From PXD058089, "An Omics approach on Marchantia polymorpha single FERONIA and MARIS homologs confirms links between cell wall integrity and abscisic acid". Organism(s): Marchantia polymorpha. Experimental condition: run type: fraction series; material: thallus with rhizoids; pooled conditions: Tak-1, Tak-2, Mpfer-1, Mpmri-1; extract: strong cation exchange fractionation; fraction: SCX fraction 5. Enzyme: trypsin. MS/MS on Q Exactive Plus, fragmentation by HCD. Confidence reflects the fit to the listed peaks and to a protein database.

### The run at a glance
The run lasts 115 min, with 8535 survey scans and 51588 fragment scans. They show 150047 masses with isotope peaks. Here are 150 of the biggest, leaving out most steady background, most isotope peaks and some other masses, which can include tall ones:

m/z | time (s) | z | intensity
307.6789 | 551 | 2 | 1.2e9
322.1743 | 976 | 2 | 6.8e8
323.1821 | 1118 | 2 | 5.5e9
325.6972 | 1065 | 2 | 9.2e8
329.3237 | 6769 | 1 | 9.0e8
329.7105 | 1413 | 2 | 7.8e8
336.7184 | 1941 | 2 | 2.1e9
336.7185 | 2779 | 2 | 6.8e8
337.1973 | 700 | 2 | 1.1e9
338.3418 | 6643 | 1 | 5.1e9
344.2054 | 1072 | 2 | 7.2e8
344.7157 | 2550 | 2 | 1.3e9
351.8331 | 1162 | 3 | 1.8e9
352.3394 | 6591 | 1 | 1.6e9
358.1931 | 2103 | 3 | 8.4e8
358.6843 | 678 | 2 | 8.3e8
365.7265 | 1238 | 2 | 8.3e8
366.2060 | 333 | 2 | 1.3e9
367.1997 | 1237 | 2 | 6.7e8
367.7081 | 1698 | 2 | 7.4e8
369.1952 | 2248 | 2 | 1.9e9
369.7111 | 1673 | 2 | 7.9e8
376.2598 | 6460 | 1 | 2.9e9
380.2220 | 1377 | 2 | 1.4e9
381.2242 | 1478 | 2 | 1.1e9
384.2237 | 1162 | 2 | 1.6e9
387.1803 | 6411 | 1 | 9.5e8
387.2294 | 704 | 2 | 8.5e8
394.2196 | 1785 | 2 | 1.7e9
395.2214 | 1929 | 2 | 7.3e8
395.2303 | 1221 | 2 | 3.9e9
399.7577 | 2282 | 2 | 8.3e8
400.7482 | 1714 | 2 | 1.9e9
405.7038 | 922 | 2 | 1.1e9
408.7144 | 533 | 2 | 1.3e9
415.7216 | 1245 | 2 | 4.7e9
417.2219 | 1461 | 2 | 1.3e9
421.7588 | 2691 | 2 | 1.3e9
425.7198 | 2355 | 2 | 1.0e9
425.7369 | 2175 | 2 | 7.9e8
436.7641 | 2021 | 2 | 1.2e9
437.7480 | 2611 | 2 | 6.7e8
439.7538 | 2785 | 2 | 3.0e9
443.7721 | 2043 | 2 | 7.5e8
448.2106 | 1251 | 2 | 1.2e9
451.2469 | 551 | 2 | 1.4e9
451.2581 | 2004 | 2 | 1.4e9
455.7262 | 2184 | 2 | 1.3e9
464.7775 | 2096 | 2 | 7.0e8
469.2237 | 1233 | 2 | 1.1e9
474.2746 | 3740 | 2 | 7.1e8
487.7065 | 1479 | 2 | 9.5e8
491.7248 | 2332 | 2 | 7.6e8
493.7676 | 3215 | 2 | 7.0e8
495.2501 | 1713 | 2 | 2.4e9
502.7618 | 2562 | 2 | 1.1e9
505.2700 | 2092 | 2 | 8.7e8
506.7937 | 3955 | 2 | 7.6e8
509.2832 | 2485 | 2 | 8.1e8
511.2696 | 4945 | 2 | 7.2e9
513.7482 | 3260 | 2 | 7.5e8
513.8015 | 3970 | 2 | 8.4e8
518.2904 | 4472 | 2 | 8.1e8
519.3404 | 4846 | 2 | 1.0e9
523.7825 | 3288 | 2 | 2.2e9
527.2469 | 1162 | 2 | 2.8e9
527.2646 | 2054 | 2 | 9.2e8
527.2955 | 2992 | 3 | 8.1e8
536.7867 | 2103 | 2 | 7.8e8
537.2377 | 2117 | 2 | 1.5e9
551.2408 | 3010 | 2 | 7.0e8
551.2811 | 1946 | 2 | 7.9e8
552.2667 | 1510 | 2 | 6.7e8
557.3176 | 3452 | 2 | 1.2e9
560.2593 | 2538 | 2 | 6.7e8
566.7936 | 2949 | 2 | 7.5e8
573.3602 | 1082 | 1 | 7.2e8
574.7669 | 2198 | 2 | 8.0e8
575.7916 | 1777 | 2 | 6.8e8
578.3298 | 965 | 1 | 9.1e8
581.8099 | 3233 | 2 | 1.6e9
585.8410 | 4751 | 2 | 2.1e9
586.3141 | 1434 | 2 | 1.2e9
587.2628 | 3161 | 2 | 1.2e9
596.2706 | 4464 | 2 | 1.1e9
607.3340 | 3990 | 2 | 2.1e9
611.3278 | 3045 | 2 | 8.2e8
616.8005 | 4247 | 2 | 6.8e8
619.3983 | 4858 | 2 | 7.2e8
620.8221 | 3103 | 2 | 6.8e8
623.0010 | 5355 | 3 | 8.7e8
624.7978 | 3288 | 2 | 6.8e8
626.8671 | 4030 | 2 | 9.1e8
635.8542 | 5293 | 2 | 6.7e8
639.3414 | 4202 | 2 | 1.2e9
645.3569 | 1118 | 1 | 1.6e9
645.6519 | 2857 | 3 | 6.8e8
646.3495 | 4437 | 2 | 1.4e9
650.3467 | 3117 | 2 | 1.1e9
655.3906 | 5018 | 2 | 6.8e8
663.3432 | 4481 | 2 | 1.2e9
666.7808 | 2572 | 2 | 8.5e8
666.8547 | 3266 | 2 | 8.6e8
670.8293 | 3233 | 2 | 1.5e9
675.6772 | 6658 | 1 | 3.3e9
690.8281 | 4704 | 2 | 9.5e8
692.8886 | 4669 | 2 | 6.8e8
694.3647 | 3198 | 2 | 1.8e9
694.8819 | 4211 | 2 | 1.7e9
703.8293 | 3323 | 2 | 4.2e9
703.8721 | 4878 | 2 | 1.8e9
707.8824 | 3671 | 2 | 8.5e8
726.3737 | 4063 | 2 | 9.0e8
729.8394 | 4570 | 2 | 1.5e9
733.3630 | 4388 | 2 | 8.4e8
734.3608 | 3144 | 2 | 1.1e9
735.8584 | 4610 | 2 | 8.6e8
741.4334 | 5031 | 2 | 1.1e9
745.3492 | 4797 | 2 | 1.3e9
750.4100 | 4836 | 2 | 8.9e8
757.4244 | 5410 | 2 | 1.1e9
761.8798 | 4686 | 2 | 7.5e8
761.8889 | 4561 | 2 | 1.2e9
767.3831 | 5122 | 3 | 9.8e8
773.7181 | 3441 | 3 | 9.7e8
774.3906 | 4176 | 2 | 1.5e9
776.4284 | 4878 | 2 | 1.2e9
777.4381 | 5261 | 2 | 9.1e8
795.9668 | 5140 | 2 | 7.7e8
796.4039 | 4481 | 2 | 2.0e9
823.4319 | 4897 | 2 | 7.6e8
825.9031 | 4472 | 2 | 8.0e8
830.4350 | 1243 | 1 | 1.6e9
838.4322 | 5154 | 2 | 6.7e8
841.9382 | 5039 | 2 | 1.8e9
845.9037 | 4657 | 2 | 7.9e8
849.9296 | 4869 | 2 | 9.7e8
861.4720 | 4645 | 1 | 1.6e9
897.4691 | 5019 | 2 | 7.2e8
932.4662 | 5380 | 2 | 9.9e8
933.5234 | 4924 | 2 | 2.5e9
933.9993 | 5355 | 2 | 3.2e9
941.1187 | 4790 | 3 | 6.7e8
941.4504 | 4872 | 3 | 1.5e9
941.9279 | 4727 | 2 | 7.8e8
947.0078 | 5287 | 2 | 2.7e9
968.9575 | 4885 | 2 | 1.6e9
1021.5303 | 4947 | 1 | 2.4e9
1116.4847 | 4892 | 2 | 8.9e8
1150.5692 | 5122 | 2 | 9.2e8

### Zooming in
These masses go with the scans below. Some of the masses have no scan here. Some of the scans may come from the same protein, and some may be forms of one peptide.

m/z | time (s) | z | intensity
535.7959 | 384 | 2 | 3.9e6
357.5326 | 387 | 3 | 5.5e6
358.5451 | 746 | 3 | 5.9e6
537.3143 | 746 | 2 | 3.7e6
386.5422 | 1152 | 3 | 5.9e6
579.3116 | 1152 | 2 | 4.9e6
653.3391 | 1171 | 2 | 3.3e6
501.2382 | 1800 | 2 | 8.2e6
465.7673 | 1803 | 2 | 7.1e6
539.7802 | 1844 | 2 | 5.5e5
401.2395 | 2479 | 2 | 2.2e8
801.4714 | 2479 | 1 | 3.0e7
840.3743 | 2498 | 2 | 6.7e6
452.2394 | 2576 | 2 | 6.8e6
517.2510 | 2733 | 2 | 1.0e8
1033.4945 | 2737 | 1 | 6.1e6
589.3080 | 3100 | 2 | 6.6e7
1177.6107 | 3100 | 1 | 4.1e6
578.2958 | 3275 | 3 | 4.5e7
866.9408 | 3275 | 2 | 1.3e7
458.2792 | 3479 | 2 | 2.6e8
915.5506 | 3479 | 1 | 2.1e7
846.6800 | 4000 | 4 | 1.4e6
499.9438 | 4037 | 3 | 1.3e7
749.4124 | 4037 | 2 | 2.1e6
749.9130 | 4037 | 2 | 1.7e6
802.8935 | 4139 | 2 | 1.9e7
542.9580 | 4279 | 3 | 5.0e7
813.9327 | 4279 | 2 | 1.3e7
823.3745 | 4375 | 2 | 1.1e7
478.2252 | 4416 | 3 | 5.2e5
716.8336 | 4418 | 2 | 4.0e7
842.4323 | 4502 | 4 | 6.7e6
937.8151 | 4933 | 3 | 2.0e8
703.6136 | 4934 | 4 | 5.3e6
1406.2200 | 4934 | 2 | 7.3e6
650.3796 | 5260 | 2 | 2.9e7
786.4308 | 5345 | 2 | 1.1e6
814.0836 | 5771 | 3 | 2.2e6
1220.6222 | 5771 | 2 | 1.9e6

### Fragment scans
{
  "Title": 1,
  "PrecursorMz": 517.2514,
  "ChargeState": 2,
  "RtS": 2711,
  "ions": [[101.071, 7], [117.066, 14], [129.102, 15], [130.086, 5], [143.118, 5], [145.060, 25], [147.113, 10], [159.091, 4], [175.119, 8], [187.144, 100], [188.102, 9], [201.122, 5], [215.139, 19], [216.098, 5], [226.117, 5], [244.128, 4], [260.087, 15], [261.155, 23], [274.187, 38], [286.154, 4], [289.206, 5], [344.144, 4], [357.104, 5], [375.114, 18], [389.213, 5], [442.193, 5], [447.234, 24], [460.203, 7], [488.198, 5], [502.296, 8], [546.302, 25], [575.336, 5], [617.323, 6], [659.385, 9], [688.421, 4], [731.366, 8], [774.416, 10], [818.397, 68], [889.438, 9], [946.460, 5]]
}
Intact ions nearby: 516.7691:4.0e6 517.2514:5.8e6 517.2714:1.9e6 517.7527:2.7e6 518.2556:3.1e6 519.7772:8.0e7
Annotated peaks:
a2: 117.066
y1-H2O: 129.102
y1-NH3: 130.086
b2: 145.060
y1: 147.113
imm W: 159.091
y2-NH3: 244.128
b3: 260.087
y2: 261.155
DDI internal: 344.144
b4-H2O: 357.104
b4: 375.114
y3: 447.234
a5: 460.203
b5: 488.198
y4: 546.302
y5: 659.385
y6: 774.416
y7: 889.438
y8: 946.460
Top candidate: SGDDIVWNK (prob. 99%)
Probable second peptide in the scan: TLSNDLDVR (2+), giving y1 175.119, b2 215.139, y2 274.187, y3 389.213, y4 502.296, y5 617.323, y6 731.366, y7 818.397

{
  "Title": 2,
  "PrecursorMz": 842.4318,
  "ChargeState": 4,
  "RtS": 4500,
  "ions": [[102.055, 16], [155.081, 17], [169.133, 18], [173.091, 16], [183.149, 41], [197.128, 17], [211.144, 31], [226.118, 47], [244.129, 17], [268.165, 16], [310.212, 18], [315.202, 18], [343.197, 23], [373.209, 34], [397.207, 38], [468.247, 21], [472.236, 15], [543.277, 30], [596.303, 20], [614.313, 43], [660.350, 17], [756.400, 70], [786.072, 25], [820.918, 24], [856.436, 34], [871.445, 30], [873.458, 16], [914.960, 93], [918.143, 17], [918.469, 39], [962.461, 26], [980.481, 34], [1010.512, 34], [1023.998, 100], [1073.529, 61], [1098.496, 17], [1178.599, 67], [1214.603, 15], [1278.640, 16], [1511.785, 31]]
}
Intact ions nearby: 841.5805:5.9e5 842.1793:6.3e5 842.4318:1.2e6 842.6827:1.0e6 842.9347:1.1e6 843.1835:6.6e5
Annotated peaks:
imm E: 102.055
b2-H2O: 155.081
PV-CO internal: 169.133
b2: 173.091
PI-CO internal: 183.149
PV internal: 197.128
PI internal: 211.144
b3-H2O: 226.118
b3: 244.129
APV internal: 268.165
PIV internal: 310.212
a4: 315.202
b4: 343.197
y3: 373.209
PVAE internal: 397.207
b5: 472.236
b6: 543.277
b7-H2O: 596.303
b7: 614.313
y13^2+: 756.400
y21^3+: 786.072
y14^2+: 820.918
y7: 856.436
y15^2+: 871.445
y16^2+: 914.960
y25^3+: 918.143
y17^2+: 980.481
b11: 1010.512
y18^2+: 1023.998
y19^2+: 1073.529
y21^2+: 1178.599
y23^2+: 1278.640
y13: 1511.785
Top candidate: ATAVEAAPVAEPIVSMSTEPTVETKPEEKPEK at M+1 (prob. 99%)

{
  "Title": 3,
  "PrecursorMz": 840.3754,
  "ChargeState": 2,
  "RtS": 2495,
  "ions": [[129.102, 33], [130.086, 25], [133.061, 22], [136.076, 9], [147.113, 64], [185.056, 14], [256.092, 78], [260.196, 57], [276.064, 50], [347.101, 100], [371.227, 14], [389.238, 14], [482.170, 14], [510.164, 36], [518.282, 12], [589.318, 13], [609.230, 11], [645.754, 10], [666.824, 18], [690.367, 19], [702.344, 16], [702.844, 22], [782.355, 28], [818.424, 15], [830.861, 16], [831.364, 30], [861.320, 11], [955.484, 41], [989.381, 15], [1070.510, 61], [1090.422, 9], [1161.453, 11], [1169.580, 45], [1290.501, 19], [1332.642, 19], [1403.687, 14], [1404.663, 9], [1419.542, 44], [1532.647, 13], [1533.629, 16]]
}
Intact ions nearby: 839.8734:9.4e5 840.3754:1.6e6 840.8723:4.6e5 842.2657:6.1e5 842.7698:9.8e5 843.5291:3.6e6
Annotated peaks:
y1-H2O: 129.102
y1-NH3: 130.086
imm Y: 136.076
y1: 147.113
y2: 260.196
b2: 276.064
b3: 347.101
y3-H2O: 371.227
y3: 389.238
a4: 482.170
b4: 510.164
y4: 518.282
y5: 589.318
b5: 609.230
b11^2+: 645.754
y11^2+: 666.824
y6: 690.367
y12^2+: 702.344
y12^2+ iso1: 702.844
y13^2+: 782.355
y7: 818.424
p-H2O^2+: 830.861
p-NH3^2+: 831.364
b7: 861.320
y8: 955.484
b8: 989.381
y9: 1070.510
b9: 1090.422
b10: 1161.453
y10: 1169.580
b11: 1290.501
y11: 1332.642
y12: 1403.687
b12: 1419.542
b13: 1532.647
Top candidate: DC(cam)AYVDHQTAEEIK at M+1 (prob. 99%)

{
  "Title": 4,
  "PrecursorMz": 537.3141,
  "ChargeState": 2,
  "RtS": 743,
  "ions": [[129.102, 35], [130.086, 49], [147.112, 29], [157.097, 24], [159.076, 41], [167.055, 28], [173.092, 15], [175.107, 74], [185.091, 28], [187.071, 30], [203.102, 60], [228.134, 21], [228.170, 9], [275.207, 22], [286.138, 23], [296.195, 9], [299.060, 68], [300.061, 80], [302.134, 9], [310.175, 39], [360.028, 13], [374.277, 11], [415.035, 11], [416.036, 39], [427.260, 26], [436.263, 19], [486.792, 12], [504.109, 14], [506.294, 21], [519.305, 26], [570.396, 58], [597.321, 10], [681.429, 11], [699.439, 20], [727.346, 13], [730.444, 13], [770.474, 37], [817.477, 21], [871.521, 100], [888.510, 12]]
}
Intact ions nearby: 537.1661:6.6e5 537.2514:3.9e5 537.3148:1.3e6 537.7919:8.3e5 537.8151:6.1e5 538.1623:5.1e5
Annotated peaks:
y1-H2O: 129.102
y1-NH3: 130.086
y1: 147.112
TA internal: 173.092
a2: 175.107
b2-H2O: 185.091
b2: 203.102
VK internal: 228.170
y2: 275.207
b3-H2O: 286.138
PVV internal: 296.195
TAE internal: 302.134
y3: 374.277
y8-H2O^2+: 427.260
y8^2+: 436.263
y9^2+: 486.792
y5: 570.396
y6-H2O: 681.429
y6: 699.439
y7: 770.474
y8: 871.521
Top candidate: TTTAEPVVKK (prob. 99%)

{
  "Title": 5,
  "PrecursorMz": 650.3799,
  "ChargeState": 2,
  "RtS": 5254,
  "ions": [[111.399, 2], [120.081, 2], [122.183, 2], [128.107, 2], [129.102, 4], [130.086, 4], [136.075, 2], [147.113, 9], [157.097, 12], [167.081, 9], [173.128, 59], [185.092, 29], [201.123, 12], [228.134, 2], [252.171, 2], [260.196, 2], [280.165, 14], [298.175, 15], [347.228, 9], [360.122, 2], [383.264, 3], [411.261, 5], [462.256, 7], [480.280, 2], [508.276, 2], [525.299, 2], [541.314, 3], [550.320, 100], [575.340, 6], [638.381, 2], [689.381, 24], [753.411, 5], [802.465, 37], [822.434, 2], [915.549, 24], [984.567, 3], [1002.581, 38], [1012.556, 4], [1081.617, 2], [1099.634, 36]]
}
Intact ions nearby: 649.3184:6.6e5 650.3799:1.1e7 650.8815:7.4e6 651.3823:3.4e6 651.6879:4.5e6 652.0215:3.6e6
Annotated peaks:
y1-H2O: 129.102
y1-NH3: 130.086
y1: 147.113
PS-CO internal: 157.097
PS-H2O internal: 167.081
a2: 173.128
PS internal: 185.092
b2: 201.123
LN internal: 228.134
y2: 260.196
b3-H2O: 280.165
b3: 298.175
y3: 347.228
IPSI internal: 411.261
y4: 462.256
b5-H2O: 480.280
PSILN internal: 525.299
y10-H2O^2+: 541.314
y10^2+: 550.320
y5: 575.340
y6: 689.381
y7: 802.465
y8: 915.549
y9-H2O: 984.567
y9: 1002.581
y10-H2O: 1081.617
y10: 1099.634
Top candidate: SIPSILNLDSLK (prob. 99%)

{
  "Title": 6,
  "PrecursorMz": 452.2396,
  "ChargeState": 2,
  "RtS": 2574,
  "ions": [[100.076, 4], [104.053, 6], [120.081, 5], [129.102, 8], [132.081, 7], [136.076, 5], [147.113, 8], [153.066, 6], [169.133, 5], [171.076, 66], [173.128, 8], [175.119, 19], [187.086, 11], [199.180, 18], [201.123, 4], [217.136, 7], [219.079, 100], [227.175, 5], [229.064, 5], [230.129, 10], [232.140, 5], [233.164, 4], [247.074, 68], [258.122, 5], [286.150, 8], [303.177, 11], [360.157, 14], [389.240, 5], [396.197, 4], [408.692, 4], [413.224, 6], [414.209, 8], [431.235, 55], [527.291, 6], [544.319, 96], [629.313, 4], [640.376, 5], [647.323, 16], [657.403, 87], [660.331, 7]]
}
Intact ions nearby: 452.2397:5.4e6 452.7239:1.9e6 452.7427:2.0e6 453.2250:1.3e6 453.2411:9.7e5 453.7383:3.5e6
Annotated peaks:
imm M: 104.053
y1: 175.119
LL-CO internal: 199.180
a2: 219.079
LL internal: 227.175
b2-H2O: 229.064
b2: 247.074
y2-NH3: 286.150
y2: 303.177
b3: 360.157
y3-H2O: 413.224
y3-NH3: 414.209
y3: 431.235
y4-NH3: 527.291
y4: 544.319
y5-NH3: 640.376
y5: 657.403
Top candidate: DMLLQQR (prob. 99%)

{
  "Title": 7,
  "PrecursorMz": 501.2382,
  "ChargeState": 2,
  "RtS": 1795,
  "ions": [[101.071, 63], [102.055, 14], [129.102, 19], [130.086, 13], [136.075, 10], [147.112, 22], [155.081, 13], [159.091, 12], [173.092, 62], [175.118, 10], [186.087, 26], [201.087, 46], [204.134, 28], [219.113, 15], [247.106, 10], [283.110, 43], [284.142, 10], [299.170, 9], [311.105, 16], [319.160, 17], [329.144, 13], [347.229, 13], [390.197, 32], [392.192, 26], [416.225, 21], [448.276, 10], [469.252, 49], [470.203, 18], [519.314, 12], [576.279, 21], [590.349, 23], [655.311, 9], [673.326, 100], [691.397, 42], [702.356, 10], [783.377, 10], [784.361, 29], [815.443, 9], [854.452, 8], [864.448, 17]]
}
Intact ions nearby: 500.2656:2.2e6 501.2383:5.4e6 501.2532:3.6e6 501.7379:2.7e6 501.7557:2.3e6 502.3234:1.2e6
Annotated peaks:
imm Q: 101.071
imm E: 102.055
y1-H2O: 129.102
y1-NH3: 130.086
y1: 147.112
imm W: 159.091
a2: 173.092
b2: 201.087
y2: 204.134
y3: 319.160
b3: 329.144
y4: 390.197
y7-H2O^2+: 392.192
PWAD internal: 470.203
y5: 576.279
y6: 673.326
y7-H2O: 783.377
y7-NH3: 784.361
Top candidate: AEQPWADGK (prob. 99%)
Probable second peptide in the scan: M(ox)YTAATSLK (2+), giving b2 311.105, y3 347.229, y4 448.276, y5 519.314, y6 590.349, y7 691.397

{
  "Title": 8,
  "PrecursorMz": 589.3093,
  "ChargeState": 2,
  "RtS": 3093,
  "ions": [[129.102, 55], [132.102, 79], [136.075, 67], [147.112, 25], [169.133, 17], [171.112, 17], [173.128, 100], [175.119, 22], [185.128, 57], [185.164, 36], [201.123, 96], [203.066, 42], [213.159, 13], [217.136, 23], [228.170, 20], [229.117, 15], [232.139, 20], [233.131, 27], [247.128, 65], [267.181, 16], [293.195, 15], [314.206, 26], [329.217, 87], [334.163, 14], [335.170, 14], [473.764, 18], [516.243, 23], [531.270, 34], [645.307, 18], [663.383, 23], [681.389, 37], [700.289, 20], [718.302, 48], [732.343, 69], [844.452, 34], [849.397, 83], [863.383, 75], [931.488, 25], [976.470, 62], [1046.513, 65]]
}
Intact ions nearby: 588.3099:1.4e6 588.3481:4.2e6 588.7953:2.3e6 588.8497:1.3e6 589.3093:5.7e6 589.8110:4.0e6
Annotated peaks:
y1: 132.102
imm Y: 136.075
b2: 228.170
y2-H2O: 229.117
y2: 247.128
b3: 329.217
y3: 334.163
PGPTY internal: 516.243
b7-H2O: 663.383
b7: 681.389
b8: 844.452
y8: 849.397
b9: 931.488
b10: 1046.513
Top candidate: KVTPGPTYSDL (prob. 99%)

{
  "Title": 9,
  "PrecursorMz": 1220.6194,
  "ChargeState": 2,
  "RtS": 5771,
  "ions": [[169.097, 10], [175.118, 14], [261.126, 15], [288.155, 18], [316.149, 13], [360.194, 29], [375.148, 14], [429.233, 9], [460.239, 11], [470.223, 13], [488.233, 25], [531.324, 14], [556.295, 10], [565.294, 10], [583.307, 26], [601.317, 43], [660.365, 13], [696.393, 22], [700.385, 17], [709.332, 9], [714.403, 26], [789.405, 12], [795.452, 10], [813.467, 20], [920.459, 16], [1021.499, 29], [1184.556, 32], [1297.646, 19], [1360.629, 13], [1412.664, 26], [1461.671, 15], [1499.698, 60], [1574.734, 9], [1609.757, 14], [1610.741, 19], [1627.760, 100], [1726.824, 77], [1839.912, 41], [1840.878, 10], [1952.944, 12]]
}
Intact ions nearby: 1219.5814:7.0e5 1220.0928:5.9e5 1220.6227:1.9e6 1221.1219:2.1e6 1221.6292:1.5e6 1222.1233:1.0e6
Annotated peaks:
y1: 175.118
SDL internal: 316.149
b4: 375.148
SDLL internal: 429.233
a5: 460.239
b5-H2O: 470.223
b5: 488.233
y5: 531.324
b6-H2O: 583.307
b6: 601.317
y6: 660.365
b7-H2O: 696.393
b7: 714.403
y7: 789.405
b8-H2O: 795.452
b8: 813.467
y8: 920.459
y9: 1021.499
y10: 1184.556
y11: 1297.646
y12: 1412.664
y13: 1499.698
y14-H2O: 1609.757
y14-NH3: 1610.741
y14: 1627.760
y15: 1726.824
y16: 1839.912
Top candidate: ATSDLLLVQSDLYTMEEGSVLR (prob. 99%)

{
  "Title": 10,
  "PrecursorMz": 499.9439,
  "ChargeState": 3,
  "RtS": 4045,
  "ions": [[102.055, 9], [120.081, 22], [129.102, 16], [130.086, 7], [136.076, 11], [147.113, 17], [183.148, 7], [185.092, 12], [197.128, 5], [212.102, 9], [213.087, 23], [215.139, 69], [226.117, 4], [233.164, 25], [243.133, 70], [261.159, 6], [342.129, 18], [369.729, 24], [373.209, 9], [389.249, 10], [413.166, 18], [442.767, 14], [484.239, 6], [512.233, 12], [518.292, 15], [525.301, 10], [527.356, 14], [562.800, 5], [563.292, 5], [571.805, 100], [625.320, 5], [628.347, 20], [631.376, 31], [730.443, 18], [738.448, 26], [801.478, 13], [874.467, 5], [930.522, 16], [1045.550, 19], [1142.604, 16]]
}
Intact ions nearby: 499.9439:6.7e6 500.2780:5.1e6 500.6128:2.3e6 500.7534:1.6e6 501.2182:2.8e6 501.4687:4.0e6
Annotated peaks:
imm E: 102.055
y1-H2O: 129.102
y1-NH3: 130.086
y1: 147.113
PD-CO internal: 185.092
PD internal: 213.087
a2: 215.139
b2: 243.133
PDE internal: 342.129
y3: 389.249
PDEA internal: 413.166
PDEAV internal: 512.233
y4: 518.292
y10-H2O^2+: 562.800
y10-NH3^2+: 563.292
y10^2+: 571.805
PDEAVI internal: 625.320
y11^2+: 628.347
y5: 631.376
y6: 730.443
y7: 801.478
y8: 930.522
y9: 1045.550
y10: 1142.604
Top candidate: LEIPDEAVIENKK (prob. 99%)

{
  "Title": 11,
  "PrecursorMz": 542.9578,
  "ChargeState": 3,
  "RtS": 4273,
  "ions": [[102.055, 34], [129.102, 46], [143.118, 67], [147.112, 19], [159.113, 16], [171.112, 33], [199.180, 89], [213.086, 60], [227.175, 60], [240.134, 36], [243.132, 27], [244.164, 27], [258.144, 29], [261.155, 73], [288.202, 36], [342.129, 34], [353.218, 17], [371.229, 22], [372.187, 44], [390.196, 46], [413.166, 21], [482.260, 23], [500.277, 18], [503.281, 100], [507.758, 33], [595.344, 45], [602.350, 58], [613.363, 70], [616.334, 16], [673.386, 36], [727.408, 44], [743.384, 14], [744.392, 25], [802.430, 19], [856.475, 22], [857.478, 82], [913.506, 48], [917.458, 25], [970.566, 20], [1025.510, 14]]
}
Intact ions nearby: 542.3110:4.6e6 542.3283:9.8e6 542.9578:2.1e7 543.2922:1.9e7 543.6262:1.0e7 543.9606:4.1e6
Annotated peaks:
a1: 102.055
y1-H2O: 129.102
AV-CO internal: 143.118
y1: 147.112
AV internal: 171.112
PD internal: 213.086
b2-H2O: 240.134
LE internal: 243.132
b2: 258.144
y2: 261.155
PDE internal: 342.129
b3-H2O: 353.218
b3: 371.229
y3-H2O: 372.187
y3: 390.196
PDEA internal: 413.166
b4-H2O: 482.260
y4: 503.281
y9^2+: 507.758
b5-H2O: 595.344
y5: 602.350
y6: 673.386
y7: 802.430
y8: 917.458
b9: 1025.510
Top candidate: EKLEIPDEAVIENK (prob. 99%)

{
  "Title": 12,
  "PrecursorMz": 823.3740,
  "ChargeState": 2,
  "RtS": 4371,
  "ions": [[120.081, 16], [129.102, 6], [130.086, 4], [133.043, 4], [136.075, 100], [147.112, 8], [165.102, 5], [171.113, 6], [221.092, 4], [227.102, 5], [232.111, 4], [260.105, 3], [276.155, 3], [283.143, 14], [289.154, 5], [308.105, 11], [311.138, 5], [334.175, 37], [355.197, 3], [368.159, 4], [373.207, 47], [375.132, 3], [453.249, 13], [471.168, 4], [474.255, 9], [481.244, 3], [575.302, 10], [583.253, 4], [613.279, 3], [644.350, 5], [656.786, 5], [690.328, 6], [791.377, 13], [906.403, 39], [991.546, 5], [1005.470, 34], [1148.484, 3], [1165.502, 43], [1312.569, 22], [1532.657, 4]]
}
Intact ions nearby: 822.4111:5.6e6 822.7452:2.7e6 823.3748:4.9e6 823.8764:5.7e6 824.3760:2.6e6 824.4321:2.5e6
Annotated peaks:
imm F: 120.081
y1-H2O: 129.102
y1-NH3: 130.086
imm C(cam): 133.043
imm Y: 136.075
y1: 147.112
b2: 171.113
GY internal: 221.092
PE internal: 227.102
C(cam)V-CO internal: 232.111
C(cam)V internal: 260.105
y2: 276.155
YF-CO internal: 283.143
FC(cam) internal: 308.105
YF internal: 311.138
b3: 334.175
y3-H2O: 355.197
GYF internal: 368.159
y3: 373.207
C(cam)VD internal: 375.132
a4: 453.249
YFC(cam) internal: 471.168
y4: 474.255
b4: 481.244
y5: 575.302
y10^2+: 583.253
y11^2+: 656.786
y6: 690.328
y7: 791.377
y8: 906.403
y9: 1005.470
y10-NH3: 1148.484
y10: 1165.502
y11: 1312.569
y13: 1532.657
Top candidate: LGYFC(cam)VDTDTTPEK (prob. 99%)

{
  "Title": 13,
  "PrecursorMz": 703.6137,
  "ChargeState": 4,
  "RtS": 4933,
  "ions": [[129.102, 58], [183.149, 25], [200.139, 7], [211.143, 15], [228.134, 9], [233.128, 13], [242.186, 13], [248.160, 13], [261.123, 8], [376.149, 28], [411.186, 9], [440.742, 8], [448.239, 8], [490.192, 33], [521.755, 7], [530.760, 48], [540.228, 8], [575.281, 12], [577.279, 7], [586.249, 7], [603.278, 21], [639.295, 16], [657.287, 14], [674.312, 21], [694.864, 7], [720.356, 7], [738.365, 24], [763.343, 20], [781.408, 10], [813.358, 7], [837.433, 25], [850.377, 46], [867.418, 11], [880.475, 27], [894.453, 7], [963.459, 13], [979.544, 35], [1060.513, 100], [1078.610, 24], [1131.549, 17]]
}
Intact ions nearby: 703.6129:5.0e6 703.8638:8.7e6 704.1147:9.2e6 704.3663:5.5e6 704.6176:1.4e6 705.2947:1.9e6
Annotated peaks:
y1-H2O: 129.102
PL-CO internal: 183.149
NL-CO internal: 200.139
PL internal: 211.143
NL internal: 228.134
PY-CO internal: 233.128
b2: 242.186
y2: 248.160
PY internal: 261.123
PYD internal: 376.149
PPTD internal: 411.186
b8^2+: 440.742
y4: 448.239
PYDN internal: 490.192
y10-H2O^2+: 521.755
y10^2+: 530.760
PPTDE internal: 540.228
y5: 577.279
PYDNL internal: 603.278
PPTDEV internal: 639.295
PYDNLA internal: 674.312
y7: 763.343
b7: 781.408
y8: 850.377
y16^2+: 867.418
b8: 880.475
y9: 963.459
b9: 979.544
y10: 1060.513
b10: 1078.610
y11: 1131.549
Top candidate: IKPPTDEVVVPYDNLAPLSGEEAETK (prob. 99%)

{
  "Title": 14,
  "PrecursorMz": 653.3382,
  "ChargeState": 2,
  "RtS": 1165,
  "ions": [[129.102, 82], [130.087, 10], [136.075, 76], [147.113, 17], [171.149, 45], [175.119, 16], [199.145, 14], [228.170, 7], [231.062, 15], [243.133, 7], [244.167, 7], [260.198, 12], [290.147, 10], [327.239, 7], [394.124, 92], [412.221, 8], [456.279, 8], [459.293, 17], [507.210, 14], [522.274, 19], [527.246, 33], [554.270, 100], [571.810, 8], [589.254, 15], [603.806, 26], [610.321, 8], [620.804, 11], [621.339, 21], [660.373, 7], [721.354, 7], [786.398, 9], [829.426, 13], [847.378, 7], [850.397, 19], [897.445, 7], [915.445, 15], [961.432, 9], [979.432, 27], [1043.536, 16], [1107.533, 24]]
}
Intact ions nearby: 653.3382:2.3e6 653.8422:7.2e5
Annotated peaks:
y1-H2O: 129.102
y1-NH3: 130.087
y1: 147.113
a2: 171.149
b2: 199.145
VK internal: 228.170
y2: 260.198
b3: 327.239
b4: 456.279
y4: 459.293
y9-CH4SO^2+: 522.274
y9^2+: 554.270
y10-CH4SO^2+: 571.810
y10^2+: 603.806
p-CH4SO^2+: 621.339
y6: 721.354
y7-CH4SO: 786.398
b7: 847.378
y7: 850.397
y8-CH4SO: 915.445
y8-H2O: 961.432
y8: 979.432
y9-CH4SO: 1043.536
y9: 1107.533
Top candidate: VVKEEM(ox)DAQLK (prob. 99%)

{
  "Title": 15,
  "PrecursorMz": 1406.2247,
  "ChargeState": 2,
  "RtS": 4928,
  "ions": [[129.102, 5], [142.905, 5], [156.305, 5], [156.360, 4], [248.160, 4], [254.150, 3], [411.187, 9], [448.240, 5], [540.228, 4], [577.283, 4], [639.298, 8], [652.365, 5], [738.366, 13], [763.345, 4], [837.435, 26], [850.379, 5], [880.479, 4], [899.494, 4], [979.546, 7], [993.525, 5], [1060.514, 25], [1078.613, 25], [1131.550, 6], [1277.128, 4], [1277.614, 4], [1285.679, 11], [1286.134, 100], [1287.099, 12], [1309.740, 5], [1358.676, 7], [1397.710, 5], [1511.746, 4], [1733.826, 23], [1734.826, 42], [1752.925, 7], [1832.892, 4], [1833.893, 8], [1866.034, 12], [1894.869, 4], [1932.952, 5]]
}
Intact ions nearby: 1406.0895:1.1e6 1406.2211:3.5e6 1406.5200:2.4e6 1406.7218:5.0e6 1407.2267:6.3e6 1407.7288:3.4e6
The same neutral mass as scan 13, at another charge and at about the same time. Recurring here: that scan's b10, y2, y4, y5, y7, y8, y10 and y11.
Annotated peaks:
y1-H2O: 129.102
y2: 248.160
PPTD internal: 411.187
y4: 448.240
PPTDE internal: 540.228
y5: 577.283
PPTDEV internal: 639.298
b6: 652.365
y7: 763.345
y8: 850.379
b8: 880.479
b9: 979.546
y10: 1060.514
b10: 1078.613
y11: 1131.550
y13: 1358.676
p-NH3^2+: 1397.710
y16: 1733.826
y16 iso1: 1734.826
y17: 1832.892
y17 iso1: 1833.893
Top candidate: IKPPTDEVVVPYDNLAPLSGEEAETK (prob. 90%)

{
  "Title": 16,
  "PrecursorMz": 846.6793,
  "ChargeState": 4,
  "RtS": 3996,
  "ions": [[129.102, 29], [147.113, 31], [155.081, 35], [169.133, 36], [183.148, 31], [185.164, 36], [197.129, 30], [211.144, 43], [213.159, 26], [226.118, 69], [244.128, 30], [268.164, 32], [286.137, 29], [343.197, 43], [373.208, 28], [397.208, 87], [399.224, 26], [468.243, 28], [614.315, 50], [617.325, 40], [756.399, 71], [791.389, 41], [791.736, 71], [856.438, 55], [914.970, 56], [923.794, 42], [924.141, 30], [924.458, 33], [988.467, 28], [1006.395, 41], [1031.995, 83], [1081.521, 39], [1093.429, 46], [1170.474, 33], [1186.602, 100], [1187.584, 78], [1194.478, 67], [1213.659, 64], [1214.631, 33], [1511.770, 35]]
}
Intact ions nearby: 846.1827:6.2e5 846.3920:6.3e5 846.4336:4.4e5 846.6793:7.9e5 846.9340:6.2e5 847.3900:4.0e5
Annotated peaks:
y1-H2O: 129.102
y1: 147.113
b2-H2O: 155.081
PV-CO internal: 169.133
PI-CO internal: 183.148
IV-CO internal: 185.164
PV internal: 197.129
PI internal: 211.144
IV internal: 213.159
b3-H2O: 226.118
b3: 244.128
APV internal: 268.164
b4: 343.197
y3: 373.208
PVAE internal: 397.208
b7: 614.315
y13^2+: 756.399
y21^3+: 791.389
y7: 856.438
y16^2+: 914.970
y17^2+: 988.467
y18^2+: 1031.995
y19^2+: 1081.521
y21^2+: 1186.602
y10: 1214.631
y13: 1511.770
Top candidate: ATAVEAAPVAEPIVSM(ox)STEPTVETKPEEKPEK at M+2 (prob. 90%)

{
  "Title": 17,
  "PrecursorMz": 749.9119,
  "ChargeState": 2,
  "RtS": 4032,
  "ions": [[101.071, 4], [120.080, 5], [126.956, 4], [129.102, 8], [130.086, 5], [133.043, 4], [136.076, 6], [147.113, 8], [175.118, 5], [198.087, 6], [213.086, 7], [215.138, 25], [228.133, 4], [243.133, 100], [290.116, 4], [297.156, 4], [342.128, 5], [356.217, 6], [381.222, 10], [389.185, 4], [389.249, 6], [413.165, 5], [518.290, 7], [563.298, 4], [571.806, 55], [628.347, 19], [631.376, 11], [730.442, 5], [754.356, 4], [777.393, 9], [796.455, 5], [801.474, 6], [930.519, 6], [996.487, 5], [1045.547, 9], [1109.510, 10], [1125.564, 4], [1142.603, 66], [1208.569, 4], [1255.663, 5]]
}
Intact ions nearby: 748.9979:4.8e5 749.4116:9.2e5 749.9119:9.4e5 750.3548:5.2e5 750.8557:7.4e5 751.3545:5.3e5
Annotated peaks:
y1-H2O: 129.102
y1-NH3: 130.086
y1: 147.113
PD internal: 213.086
a2: 215.138
b2: 243.133
PDE internal: 342.128
b3: 356.217
y3: 389.249
PDEA internal: 413.165
y4: 518.290
y10-NH3^2+: 563.298
y10^2+: 571.806
y11^2+: 628.347
y5: 631.376
y6: 730.442
y7: 801.474
y8: 930.519
y9: 1045.547
y10-NH3: 1125.564
y10: 1142.603
Top candidate: LEIPDEAVIENKK at M+1 (prob. 99%)

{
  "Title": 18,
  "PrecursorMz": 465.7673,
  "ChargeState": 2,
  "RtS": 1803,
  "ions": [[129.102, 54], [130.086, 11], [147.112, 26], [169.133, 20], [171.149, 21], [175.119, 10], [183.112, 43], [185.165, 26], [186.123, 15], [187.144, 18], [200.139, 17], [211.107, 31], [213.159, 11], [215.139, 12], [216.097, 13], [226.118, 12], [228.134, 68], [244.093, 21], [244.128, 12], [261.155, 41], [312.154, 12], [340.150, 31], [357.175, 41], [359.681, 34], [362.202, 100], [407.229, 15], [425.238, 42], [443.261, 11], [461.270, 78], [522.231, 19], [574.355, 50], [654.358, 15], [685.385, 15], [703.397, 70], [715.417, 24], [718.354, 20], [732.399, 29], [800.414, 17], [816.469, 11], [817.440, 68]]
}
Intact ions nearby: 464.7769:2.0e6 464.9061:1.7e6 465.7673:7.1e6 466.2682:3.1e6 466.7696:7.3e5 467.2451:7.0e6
Annotated peaks:
y1-H2O: 129.102
y1-NH3: 130.086
y1: 147.112
LV-CO internal: 185.165
a2: 200.139
b2-NH3: 211.107
LV internal: 213.159
TN internal: 216.097
b2: 228.134
NE internal: 244.093
y2-NH3: 244.128
y2: 261.155
b3-NH3: 340.150
b3: 357.175
y3: 362.202
y4-H2O: 443.261
y4: 461.270
y5: 574.355
y6-H2O: 685.385
y6: 703.397
y7-NH3: 800.414
y7: 817.440
Top candidate: LNELVTNK (prob. 99%)

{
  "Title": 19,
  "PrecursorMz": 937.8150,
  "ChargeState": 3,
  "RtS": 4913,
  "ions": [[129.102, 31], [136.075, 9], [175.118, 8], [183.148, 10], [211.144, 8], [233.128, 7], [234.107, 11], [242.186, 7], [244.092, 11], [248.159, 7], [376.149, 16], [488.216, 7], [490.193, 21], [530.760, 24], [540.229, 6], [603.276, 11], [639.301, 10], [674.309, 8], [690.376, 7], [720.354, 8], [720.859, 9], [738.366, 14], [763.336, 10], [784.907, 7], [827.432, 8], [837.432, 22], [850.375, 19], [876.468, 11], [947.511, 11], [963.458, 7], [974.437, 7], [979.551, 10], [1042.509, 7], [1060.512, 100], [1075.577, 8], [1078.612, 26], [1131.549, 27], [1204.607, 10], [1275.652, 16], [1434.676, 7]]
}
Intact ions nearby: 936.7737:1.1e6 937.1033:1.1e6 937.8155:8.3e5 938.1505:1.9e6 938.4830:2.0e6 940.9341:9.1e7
The same neutral mass as scan 13, in a different charge state and at about the same time. Shared peaks include scan 13's b9, b10, y2, y8, y9, y10, y10^2+ and y11.
Annotated peaks:
y1-H2O: 129.102
imm Y: 136.075
PL-CO internal: 183.148
PL internal: 211.144
b2: 242.186
y2: 248.159
PYD internal: 376.149
PYDN internal: 490.193
y10^2+: 530.760
PPTDE internal: 540.229
PYDNL internal: 603.276
PPTDEV internal: 639.301
PYDNLA internal: 674.309
y8: 850.375
b16^2+: 876.468
y9: 963.458
b9: 979.551
y10-H2O: 1042.509
y10: 1060.512
b10: 1078.612
y11: 1131.549
Top candidate: IKPPTDEVVVPYDNLAPLSGEEAETK (prob. 90%)

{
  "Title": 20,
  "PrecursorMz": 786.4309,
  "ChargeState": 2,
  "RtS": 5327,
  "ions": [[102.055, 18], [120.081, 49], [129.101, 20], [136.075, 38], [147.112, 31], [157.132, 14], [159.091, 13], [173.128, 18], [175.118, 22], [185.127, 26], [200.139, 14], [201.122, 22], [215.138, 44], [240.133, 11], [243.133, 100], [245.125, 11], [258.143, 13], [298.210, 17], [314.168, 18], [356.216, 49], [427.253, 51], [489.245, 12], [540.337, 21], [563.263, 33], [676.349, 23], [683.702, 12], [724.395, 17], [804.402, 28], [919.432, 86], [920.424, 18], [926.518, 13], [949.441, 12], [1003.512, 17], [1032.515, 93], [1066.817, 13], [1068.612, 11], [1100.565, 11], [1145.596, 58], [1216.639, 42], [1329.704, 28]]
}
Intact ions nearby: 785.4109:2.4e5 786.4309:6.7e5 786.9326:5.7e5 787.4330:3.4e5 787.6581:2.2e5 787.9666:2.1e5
Annotated peaks:
imm E: 102.055
y1-H2O: 129.101
y1: 147.112
LA-CO internal: 157.132
IS-CO internal: 173.128
LA internal: 185.127
IS internal: 201.122
a2: 215.138
b2: 243.133
y2-H2O: 258.143
LAL internal: 298.210
ELA internal: 314.168
b3: 356.216
b4: 427.253
b5: 540.337
y5: 563.263
y6: 676.349
y7: 804.402
y8: 919.432
y9: 1032.515
y10: 1145.596
y11: 1216.639
y12: 1329.704
Top candidate: LELALLDQISAEEK (prob. 99%)

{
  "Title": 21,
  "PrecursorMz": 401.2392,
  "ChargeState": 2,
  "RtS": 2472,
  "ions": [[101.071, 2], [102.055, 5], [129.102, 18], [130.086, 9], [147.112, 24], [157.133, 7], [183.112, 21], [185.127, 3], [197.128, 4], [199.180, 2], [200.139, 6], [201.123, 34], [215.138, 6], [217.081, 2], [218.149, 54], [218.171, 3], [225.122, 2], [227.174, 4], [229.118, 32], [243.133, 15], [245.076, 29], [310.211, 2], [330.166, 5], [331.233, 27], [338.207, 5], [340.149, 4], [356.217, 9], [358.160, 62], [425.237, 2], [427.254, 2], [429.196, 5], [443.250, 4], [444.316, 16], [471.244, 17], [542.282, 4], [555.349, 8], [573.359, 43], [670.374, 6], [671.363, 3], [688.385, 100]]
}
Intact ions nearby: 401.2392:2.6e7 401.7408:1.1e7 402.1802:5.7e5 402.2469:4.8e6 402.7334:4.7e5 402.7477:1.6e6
Annotated peaks:
imm E: 102.055
y1-H2O: 129.102
y1-NH3: 130.086
y1: 147.112
IA-CO internal: 157.133
IA internal: 185.127
LI-CO internal: 199.180
y2-H2O: 200.139
a2: 201.123
EL-CO internal: 215.138
DE-CO internal: 217.081
y2: 218.149
EL-H2O internal: 225.122
LI internal: 227.174
b2: 229.118
EL internal: 243.133
DE internal: 245.076
a3: 330.166
y3: 331.233
ELI-H2O internal: 338.207
b3-H2O: 340.149
ELI internal: 356.217
b3: 358.160
ELIA internal: 427.254
a4: 443.250
y4: 444.316
b4: 471.244
y5-H2O: 555.349
y5: 573.359
y6-H2O: 670.374
y6-NH3: 671.363
y6: 688.385
Top candidate: LDELIAK (prob. 99%)

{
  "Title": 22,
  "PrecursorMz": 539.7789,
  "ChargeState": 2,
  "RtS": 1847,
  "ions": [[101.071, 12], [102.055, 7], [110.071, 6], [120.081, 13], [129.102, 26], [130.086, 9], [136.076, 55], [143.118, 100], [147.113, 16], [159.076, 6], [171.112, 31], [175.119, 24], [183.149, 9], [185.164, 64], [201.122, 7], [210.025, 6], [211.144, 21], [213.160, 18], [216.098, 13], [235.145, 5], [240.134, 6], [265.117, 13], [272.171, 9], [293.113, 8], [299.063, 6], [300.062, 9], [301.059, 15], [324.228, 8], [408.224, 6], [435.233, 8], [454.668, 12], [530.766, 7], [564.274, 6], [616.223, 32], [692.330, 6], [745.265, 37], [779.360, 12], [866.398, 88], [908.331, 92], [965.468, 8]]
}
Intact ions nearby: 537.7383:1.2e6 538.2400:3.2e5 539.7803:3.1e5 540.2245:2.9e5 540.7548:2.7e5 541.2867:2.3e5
Annotated peaks:
imm Q: 101.071
imm E: 102.055
imm Y: 136.076
y1: 175.119
a2: 185.164
b2: 213.160
y2: 272.171
y3: 435.233
p-H2O^2+: 530.766
y4: 564.274
y5: 692.330
y6: 779.360
y7: 866.398
y8: 965.468
Top candidate: LVSSQEYPR (prob. 99%)

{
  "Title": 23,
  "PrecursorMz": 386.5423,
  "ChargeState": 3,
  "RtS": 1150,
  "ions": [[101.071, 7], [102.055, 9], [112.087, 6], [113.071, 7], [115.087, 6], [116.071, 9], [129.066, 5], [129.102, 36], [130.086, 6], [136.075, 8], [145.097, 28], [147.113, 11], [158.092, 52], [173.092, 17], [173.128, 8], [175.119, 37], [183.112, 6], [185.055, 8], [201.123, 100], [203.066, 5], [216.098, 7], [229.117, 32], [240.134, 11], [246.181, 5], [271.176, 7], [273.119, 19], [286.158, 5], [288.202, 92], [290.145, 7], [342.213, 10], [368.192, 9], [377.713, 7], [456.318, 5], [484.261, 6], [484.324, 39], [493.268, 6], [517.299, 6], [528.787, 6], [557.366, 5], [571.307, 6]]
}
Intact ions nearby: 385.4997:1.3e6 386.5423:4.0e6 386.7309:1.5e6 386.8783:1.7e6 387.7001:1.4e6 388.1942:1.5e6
Annotated peaks:
imm E: 102.055
imm R-NH3: 112.087
a2: 145.097
y1-NH3: 158.092
b2: 173.092
y1: 175.119
y8-H2O^2+: 484.261
y4: 484.324
y8^2+: 493.268
y9^2+: 528.787
Top candidate: TAEDEKPLVR (prob. 90%)

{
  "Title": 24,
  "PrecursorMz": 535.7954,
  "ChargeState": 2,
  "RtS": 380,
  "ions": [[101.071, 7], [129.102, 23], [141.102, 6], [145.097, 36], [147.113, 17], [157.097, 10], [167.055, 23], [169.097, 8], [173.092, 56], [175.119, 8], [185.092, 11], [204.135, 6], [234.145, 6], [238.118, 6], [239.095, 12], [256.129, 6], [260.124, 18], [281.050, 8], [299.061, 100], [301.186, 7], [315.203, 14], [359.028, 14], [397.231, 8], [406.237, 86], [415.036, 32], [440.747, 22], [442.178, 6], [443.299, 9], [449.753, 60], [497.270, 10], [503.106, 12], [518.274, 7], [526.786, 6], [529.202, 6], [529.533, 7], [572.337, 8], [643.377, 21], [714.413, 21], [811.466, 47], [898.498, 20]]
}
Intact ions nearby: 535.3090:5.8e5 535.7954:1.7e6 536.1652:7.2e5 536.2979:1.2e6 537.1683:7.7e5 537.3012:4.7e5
Annotated peaks:
y1-H2O: 129.102
PA-CO internal: 141.102
a2: 145.097
y1: 147.113
SP-CO internal: 157.097
PA internal: 169.097
b2: 173.092
SP internal: 185.092
ASP-H2O internal: 238.118
ASP internal: 256.129
b3: 260.124
y3: 315.203
y8-H2O^2+: 397.231
y8^2+: 406.237
y9-H2O^2+: 440.747
y4: 443.299
y9^2+: 449.753
PAAEK internal: 497.270
p-H2O^2+: 526.786
y5: 572.337
y6: 643.377
y7: 714.413
y8: 811.466
y9: 898.498
Top candidate: TASPAAEKPAK (prob. 99%)

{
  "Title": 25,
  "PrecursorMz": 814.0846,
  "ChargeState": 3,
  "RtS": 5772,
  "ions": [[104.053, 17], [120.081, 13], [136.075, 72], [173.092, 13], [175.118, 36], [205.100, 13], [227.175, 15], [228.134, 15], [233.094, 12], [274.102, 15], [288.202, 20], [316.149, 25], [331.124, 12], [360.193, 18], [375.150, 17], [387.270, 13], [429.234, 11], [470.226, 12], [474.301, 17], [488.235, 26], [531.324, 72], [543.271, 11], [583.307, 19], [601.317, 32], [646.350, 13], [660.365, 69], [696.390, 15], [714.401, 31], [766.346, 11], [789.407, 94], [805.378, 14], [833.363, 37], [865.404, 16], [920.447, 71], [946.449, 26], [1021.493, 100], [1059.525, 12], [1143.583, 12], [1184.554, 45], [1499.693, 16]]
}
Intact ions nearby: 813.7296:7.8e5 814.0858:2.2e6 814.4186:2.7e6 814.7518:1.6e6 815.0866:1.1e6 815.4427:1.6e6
The same neutral mass as scan 9, in a different charge state and at about the same time. The peaks in common include that scan's y1, y5, y6, y7, y8, y9, y10 and y13.
Annotated peaks:
imm M: 104.053
imm Y: 136.075
b2: 173.092
y1: 175.118
TM-CO internal: 205.100
LL internal: 227.175
VQ internal: 228.134
TM internal: 233.094
EGS internal: 274.102
y2: 288.202
SDL internal: 316.149
QSD internal: 331.124
b4: 375.150
y3: 387.270
SDLL internal: 429.234
b5-H2O: 470.226
y4: 474.301
b5: 488.235
y5: 531.324
b6-H2O: 583.307
b6: 601.317
y6: 660.365
b7-H2O: 696.390
b7: 714.401
y7: 789.407
y14-H2O^2+: 805.378
y8: 920.447
y9: 1021.493
b11: 1143.583
y10: 1184.554
y13: 1499.693
Top candidate: ATSDLLLVQSDLYTMEEGSVLR (prob. 99%)

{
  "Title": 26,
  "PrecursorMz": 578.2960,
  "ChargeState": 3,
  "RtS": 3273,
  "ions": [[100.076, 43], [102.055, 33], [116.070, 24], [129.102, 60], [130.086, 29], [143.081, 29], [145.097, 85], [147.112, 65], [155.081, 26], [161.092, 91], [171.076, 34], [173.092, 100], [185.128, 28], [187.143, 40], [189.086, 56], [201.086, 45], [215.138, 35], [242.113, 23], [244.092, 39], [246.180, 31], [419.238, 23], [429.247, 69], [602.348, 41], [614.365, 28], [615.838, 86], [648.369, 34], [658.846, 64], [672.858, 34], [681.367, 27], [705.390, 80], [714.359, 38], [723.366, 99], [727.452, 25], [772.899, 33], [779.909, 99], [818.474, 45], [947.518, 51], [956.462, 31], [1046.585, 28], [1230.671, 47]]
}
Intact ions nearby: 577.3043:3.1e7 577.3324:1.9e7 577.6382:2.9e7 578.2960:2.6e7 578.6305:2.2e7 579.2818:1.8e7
Annotated peaks:
imm E: 102.055
y1-H2O: 129.102
y1-NH3: 130.086
y1: 147.112
a2: 161.092
b2-H2O: 171.076
b2: 189.086
b3-H2O: 242.113
y11^2+: 615.838
y5: 648.369
y12^2+: 672.858
y6: 705.390
y14^2+: 772.899
y7: 818.474
y8: 947.518
y9: 1046.585
y11: 1230.671
Top candidate: TSAENPSVELGPEFKK (prob. 99%)

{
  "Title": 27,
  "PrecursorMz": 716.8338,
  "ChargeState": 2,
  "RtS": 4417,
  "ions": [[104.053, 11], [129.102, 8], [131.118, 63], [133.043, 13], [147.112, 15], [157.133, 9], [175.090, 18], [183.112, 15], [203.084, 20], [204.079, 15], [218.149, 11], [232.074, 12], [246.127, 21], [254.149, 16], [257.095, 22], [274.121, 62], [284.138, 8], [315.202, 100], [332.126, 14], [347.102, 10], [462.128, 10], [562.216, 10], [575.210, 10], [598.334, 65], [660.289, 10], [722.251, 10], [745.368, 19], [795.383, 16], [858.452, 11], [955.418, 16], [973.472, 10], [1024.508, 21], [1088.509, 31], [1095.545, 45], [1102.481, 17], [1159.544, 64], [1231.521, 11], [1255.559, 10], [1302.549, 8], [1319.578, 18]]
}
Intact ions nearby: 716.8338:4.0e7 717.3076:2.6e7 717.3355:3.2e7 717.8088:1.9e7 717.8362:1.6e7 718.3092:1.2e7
Annotated peaks:
imm M: 104.053
y1-H2O: 129.102
imm C(cam): 133.043
y1: 147.112
C(cam)A-CO internal: 204.079
y2: 218.149
C(cam)A internal: 232.074
a2: 246.127
b2: 274.121
PW internal: 284.138
y3: 315.202
C(cam)AD internal: 347.102
C(cam)ADD internal: 462.128
b5: 575.210
y5: 598.334
y11^2+: 660.289
y6: 745.368
y7: 858.452
y8: 973.472
y9-CH4SO: 1024.508
y9: 1088.509
y10-CH4SO: 1095.545
y10: 1159.544
y11-NH3: 1302.549
y11: 1319.578
Top candidate: IC(cam)ADDLM(ox)PWPAK (prob. 99%)
Probable second peptide in the scan: MAEFC(cam)GFETVDK (2+), giving b2 203.084, b3 332.126, y7 795.383, y8 955.418, y9 1102.481, y10 1231.521

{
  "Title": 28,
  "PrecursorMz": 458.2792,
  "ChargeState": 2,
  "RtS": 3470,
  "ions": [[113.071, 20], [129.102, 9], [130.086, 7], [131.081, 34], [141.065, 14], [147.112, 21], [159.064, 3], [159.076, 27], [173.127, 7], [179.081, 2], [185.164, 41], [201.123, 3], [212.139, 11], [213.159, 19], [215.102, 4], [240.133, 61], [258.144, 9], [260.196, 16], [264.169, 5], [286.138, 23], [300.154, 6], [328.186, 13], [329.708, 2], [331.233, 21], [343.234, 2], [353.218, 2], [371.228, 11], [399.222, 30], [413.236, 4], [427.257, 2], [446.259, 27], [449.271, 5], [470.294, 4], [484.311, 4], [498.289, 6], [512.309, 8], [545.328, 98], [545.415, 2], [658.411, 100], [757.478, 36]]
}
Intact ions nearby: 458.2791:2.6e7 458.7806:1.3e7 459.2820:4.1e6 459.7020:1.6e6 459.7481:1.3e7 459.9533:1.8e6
Annotated peaks:
y1-H2O: 129.102
y1-NH3: 130.086
a2: 131.081
b2-H2O: 141.065
y1: 147.112
b2: 159.076
TV-CO internal: 173.127
VI-CO internal: 185.164
TV internal: 201.123
VI internal: 213.159
VD internal: 215.102
b3-H2O: 240.133
b3: 258.144
y2: 260.196
VDA internal: 286.138
DAL internal: 300.154
IVD internal: 328.186
y6^2+: 329.708
y3: 331.233
a4: 343.234
b4-H2O: 353.218
b4: 371.228
IVDA internal: 399.222
VIVD internal: 427.257
y4: 446.259
p-H2O^2+: 449.271
b5: 470.294
y5: 545.328
y6: 658.411
y7: 757.478
Top candidate: GTVIVDALK (prob. 99%)

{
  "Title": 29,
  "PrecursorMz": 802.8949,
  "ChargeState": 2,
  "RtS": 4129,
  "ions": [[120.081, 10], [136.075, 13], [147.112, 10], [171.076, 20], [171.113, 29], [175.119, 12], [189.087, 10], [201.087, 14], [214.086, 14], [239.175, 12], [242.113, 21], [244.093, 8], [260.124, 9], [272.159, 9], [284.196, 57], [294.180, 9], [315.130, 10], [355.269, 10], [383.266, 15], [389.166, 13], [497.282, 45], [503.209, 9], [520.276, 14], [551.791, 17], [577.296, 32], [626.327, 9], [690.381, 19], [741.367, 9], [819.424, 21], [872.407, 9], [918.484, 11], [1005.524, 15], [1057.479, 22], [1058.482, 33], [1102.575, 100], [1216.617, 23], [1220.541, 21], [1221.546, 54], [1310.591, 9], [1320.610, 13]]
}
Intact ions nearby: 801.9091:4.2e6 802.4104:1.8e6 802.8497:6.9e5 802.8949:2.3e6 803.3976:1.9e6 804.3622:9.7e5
Compared with scan 26, the neutral mass is about 128.09 Da lighter. The peaks in common include that scan's b2 and y1. Moved by the same mass: that scan's y5 to 520.276 (y4 here), y6 to 577.296 (y5 here), y7 to 690.381 (y6 here), y8 to 819.424 (y7 here), y9 to 918.484 (y8 here).
Annotated peaks:
imm F: 120.081
y1: 147.112
b2-H2O: 171.076
b2: 189.087
AE internal: 201.087
b3-H2O: 242.113
EN internal: 244.093
b3: 260.124
y2: 294.180
AEN internal: 315.130
b4: 389.166
b5: 503.209
y4: 520.276
y10^2+: 551.791
y5: 577.296
y6: 690.381
y7: 819.424
y8: 918.484
y9: 1005.524
y10: 1102.575
y11: 1216.617
Top candidate: TSAENPSVELGPEFK (prob. 99%)
Probable second peptide in the scan: VALVYGQMNEPPGAR (2+), giving b2 171.113, y1 175.119, b3 284.196, b4 383.266, y5 497.282, y6 626.327

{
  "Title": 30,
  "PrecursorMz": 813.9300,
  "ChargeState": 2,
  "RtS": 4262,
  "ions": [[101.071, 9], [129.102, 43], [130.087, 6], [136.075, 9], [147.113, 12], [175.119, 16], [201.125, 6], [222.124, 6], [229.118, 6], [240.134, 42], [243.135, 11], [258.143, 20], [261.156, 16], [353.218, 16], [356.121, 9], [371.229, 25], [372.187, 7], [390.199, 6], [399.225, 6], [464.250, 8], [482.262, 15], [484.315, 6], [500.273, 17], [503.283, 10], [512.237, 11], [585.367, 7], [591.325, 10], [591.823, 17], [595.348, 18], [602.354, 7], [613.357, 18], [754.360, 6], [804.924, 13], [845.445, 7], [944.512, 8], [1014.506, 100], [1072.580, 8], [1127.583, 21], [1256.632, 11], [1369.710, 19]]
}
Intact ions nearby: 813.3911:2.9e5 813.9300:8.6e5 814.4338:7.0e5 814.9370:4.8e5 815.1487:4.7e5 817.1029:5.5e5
Same neutral mass as scan 11, at another charge and at about the same time. The peaks in common include that scan's b2, b3, y1, y2, y3, y4 and y5.
Annotated peaks:
y1-H2O: 129.102
y1-NH3: 130.087
y1: 147.113
b2-H2O: 240.134
LE internal: 243.135
b2: 258.143
y2: 261.156
b3-H2O: 353.218
b3: 371.229
y3-H2O: 372.187
y3: 390.199
b4-H2O: 482.262
KLEI internal: 484.315
b4: 500.273
y4: 503.283
PDEAV internal: 512.237
b5-H2O: 595.348
y5: 602.354
b5: 613.357
p-H2O^2+: 804.924
y9: 1014.506
y10: 1127.583
y11: 1256.632
y12: 1369.710
Top candidate: EKLEIPDEAVIENK (prob. 99%)

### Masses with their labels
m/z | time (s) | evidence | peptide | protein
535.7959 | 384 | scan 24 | TASPAAEKPAK | H15 domain-containing protein (A0A176VLP1)
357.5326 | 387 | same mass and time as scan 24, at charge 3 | TASPAAEKPAK | H15 domain-containing protein (A0A176VLP1)
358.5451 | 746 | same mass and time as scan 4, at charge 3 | TTTAEPVVKK | H15 domain-containing protein (A0A176VLP1)
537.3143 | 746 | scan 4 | TTTAEPVVKK | H15 domain-containing protein (A0A176VLP1)
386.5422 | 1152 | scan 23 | TAEDEKPLVR | glutamine--tRNA ligase (A0A176VVR5)
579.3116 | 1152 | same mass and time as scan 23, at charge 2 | TAEDEKPLVR | glutamine--tRNA ligase (A0A176VVR5)
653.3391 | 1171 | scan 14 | VVKEEM(ox)DAQLK | glutamine--tRNA ligase (A0A176VVR5)
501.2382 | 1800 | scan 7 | AEQPWADGK | glutamine--tRNA ligase (A0A176VVR5)
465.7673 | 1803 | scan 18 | LNELVTNK | glutamine--tRNA ligase (A0A176VVR5)
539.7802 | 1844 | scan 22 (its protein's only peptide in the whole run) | LVSSQEYPR | Uncharacterized protein (A0A176WCH2) (rests on one peptide)
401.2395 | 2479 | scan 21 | LDELIAK | UTP--glucose-1-phosphate uridylyltransferase (A0A176VMI2)
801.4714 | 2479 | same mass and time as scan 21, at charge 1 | LDELIAK | UTP--glucose-1-phosphate uridylyltransferase (A0A176VMI2)
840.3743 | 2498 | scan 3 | DC(cam)AYVDHQTAEEIK at M+1 | glutamine--tRNA ligase (A0A176VVR5)
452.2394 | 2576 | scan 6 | DMLLQQR | glutamine--tRNA ligase (A0A176VVR5)
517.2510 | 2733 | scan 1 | SGDDIVWNK | UTP--glucose-1-phosphate uridylyltransferase (A0A176VMI2)
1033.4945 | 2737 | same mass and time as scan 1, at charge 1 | SGDDIVWNK | UTP--glucose-1-phosphate uridylyltransferase (A0A176VMI2)
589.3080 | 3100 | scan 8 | KVTPGPTYSDL | UTP--glucose-1-phosphate uridylyltransferase (A0A176VMI2)
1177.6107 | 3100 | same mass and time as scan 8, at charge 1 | KVTPGPTYSDL | UTP--glucose-1-phosphate uridylyltransferase (A0A176VMI2)
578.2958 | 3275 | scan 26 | TSAENPSVELGPEFKK | UTP--glucose-1-phosphate uridylyltransferase (A0A176VMI2)
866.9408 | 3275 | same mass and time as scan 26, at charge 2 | TSAENPSVELGPEFKK | UTP--glucose-1-phosphate uridylyltransferase (A0A176VMI2)
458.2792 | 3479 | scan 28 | GTVIVDALK | UTP--glucose-1-phosphate uridylyltransferase (A0A176VMI2)
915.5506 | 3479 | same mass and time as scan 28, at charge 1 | GTVIVDALK | UTP--glucose-1-phosphate uridylyltransferase (A0A176VMI2)
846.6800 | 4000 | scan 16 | ATAVEAAPVAEPIVSM(ox)STEPTVETKPEEKPEK at M+2 | H15 domain-containing protein (A0A176VLP1)
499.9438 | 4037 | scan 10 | LEIPDEAVIENKK | UTP--glucose-1-phosphate uridylyltransferase (A0A176VMI2)
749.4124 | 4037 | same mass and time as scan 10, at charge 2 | LEIPDEAVIENKK | UTP--glucose-1-phosphate uridylyltransferase (A0A176VMI2)
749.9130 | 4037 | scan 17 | LEIPDEAVIENKK at M+1 | UTP--glucose-1-phosphate uridylyltransferase (A0A176VMI2)
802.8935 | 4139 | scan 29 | TSAENPSVELGPEFK | UTP--glucose-1-phosphate uridylyltransferase (A0A176VMI2)
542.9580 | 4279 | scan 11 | EKLEIPDEAVIENK | UTP--glucose-1-phosphate uridylyltransferase (A0A176VMI2)
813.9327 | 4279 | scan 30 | EKLEIPDEAVIENK | UTP--glucose-1-phosphate uridylyltransferase (A0A176VMI2)
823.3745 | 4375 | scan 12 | LGYFC(cam)VDTDTTPEK | glutamine--tRNA ligase (A0A176VVR5)
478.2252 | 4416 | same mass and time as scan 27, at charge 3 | IC(cam)ADDLM(ox)PWPAK | UTP--glucose-1-phosphate uridylyltransferase (A0A176VMI2)
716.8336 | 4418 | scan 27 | IC(cam)ADDLM(ox)PWPAK | UTP--glucose-1-phosphate uridylyltransferase (A0A176VMI2)
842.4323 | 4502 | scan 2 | ATAVEAAPVAEPIVSMSTEPTVETKPEEKPEK at M+1 | H15 domain-containing protein (A0A176VLP1)
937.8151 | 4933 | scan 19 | IKPPTDEVVVPYDNLAPLSGEEAETK | UTP--glucose-1-phosphate uridylyltransferase (A0A176VMI2)
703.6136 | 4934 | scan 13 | IKPPTDEVVVPYDNLAPLSGEEAETK | UTP--glucose-1-phosphate uridylyltransferase (A0A176VMI2)
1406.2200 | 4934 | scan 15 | IKPPTDEVVVPYDNLAPLSGEEAETK | UTP--glucose-1-phosphate uridylyltransferase (A0A176VMI2)
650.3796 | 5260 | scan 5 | SIPSILNLDSLK | UTP--glucose-1-phosphate uridylyltransferase (A0A176VMI2)
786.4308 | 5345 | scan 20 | LELALLDQISAEEK | UTP--glucose-1-phosphate uridylyltransferase (A0A176VMI2)
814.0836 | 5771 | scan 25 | ATSDLLLVQSDLYTMEEGSVLR | UTP--glucose-1-phosphate uridylyltransferase (A0A176VMI2)
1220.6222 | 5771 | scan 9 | ATSDLLLVQSDLYTMEEGSVLR | UTP--glucose-1-phosphate uridylyltransferase (A0A176VMI2)

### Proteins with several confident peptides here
- Scans 1, 5, 8, 9, 10, 11, 13, 15, 17, 19, 20, 21, 25, 26, 27, 28, 29 and 30: 13 peptides of UTP--glucose-1-phosphate uridylyltransferase (AXG93_267s1180, A0A176VMI2). These scans cover residues 18-31, 45-79, 173-184, 210-216, 366-387, 392-407, 417-428 and 443-476 of its 476 residues.
- Scans 2, 4, 16 and 24: 3 peptides of H15 domain-containing protein (AXG93_1855s1010, A0A176VLP1). These scans cover residues 2-33, 146-155 and 219-229 of its 299 residues.
- Scans 3, 6, 7, 12, 14, 18 and 23: 7 peptides of glutamine--tRNA ligase (AXG93_1615s1570, A0A176VVR5). These scans cover residues 146-152, 166-185, 192-201, 375-388, 526-533 and 777-790 of its 809 residues.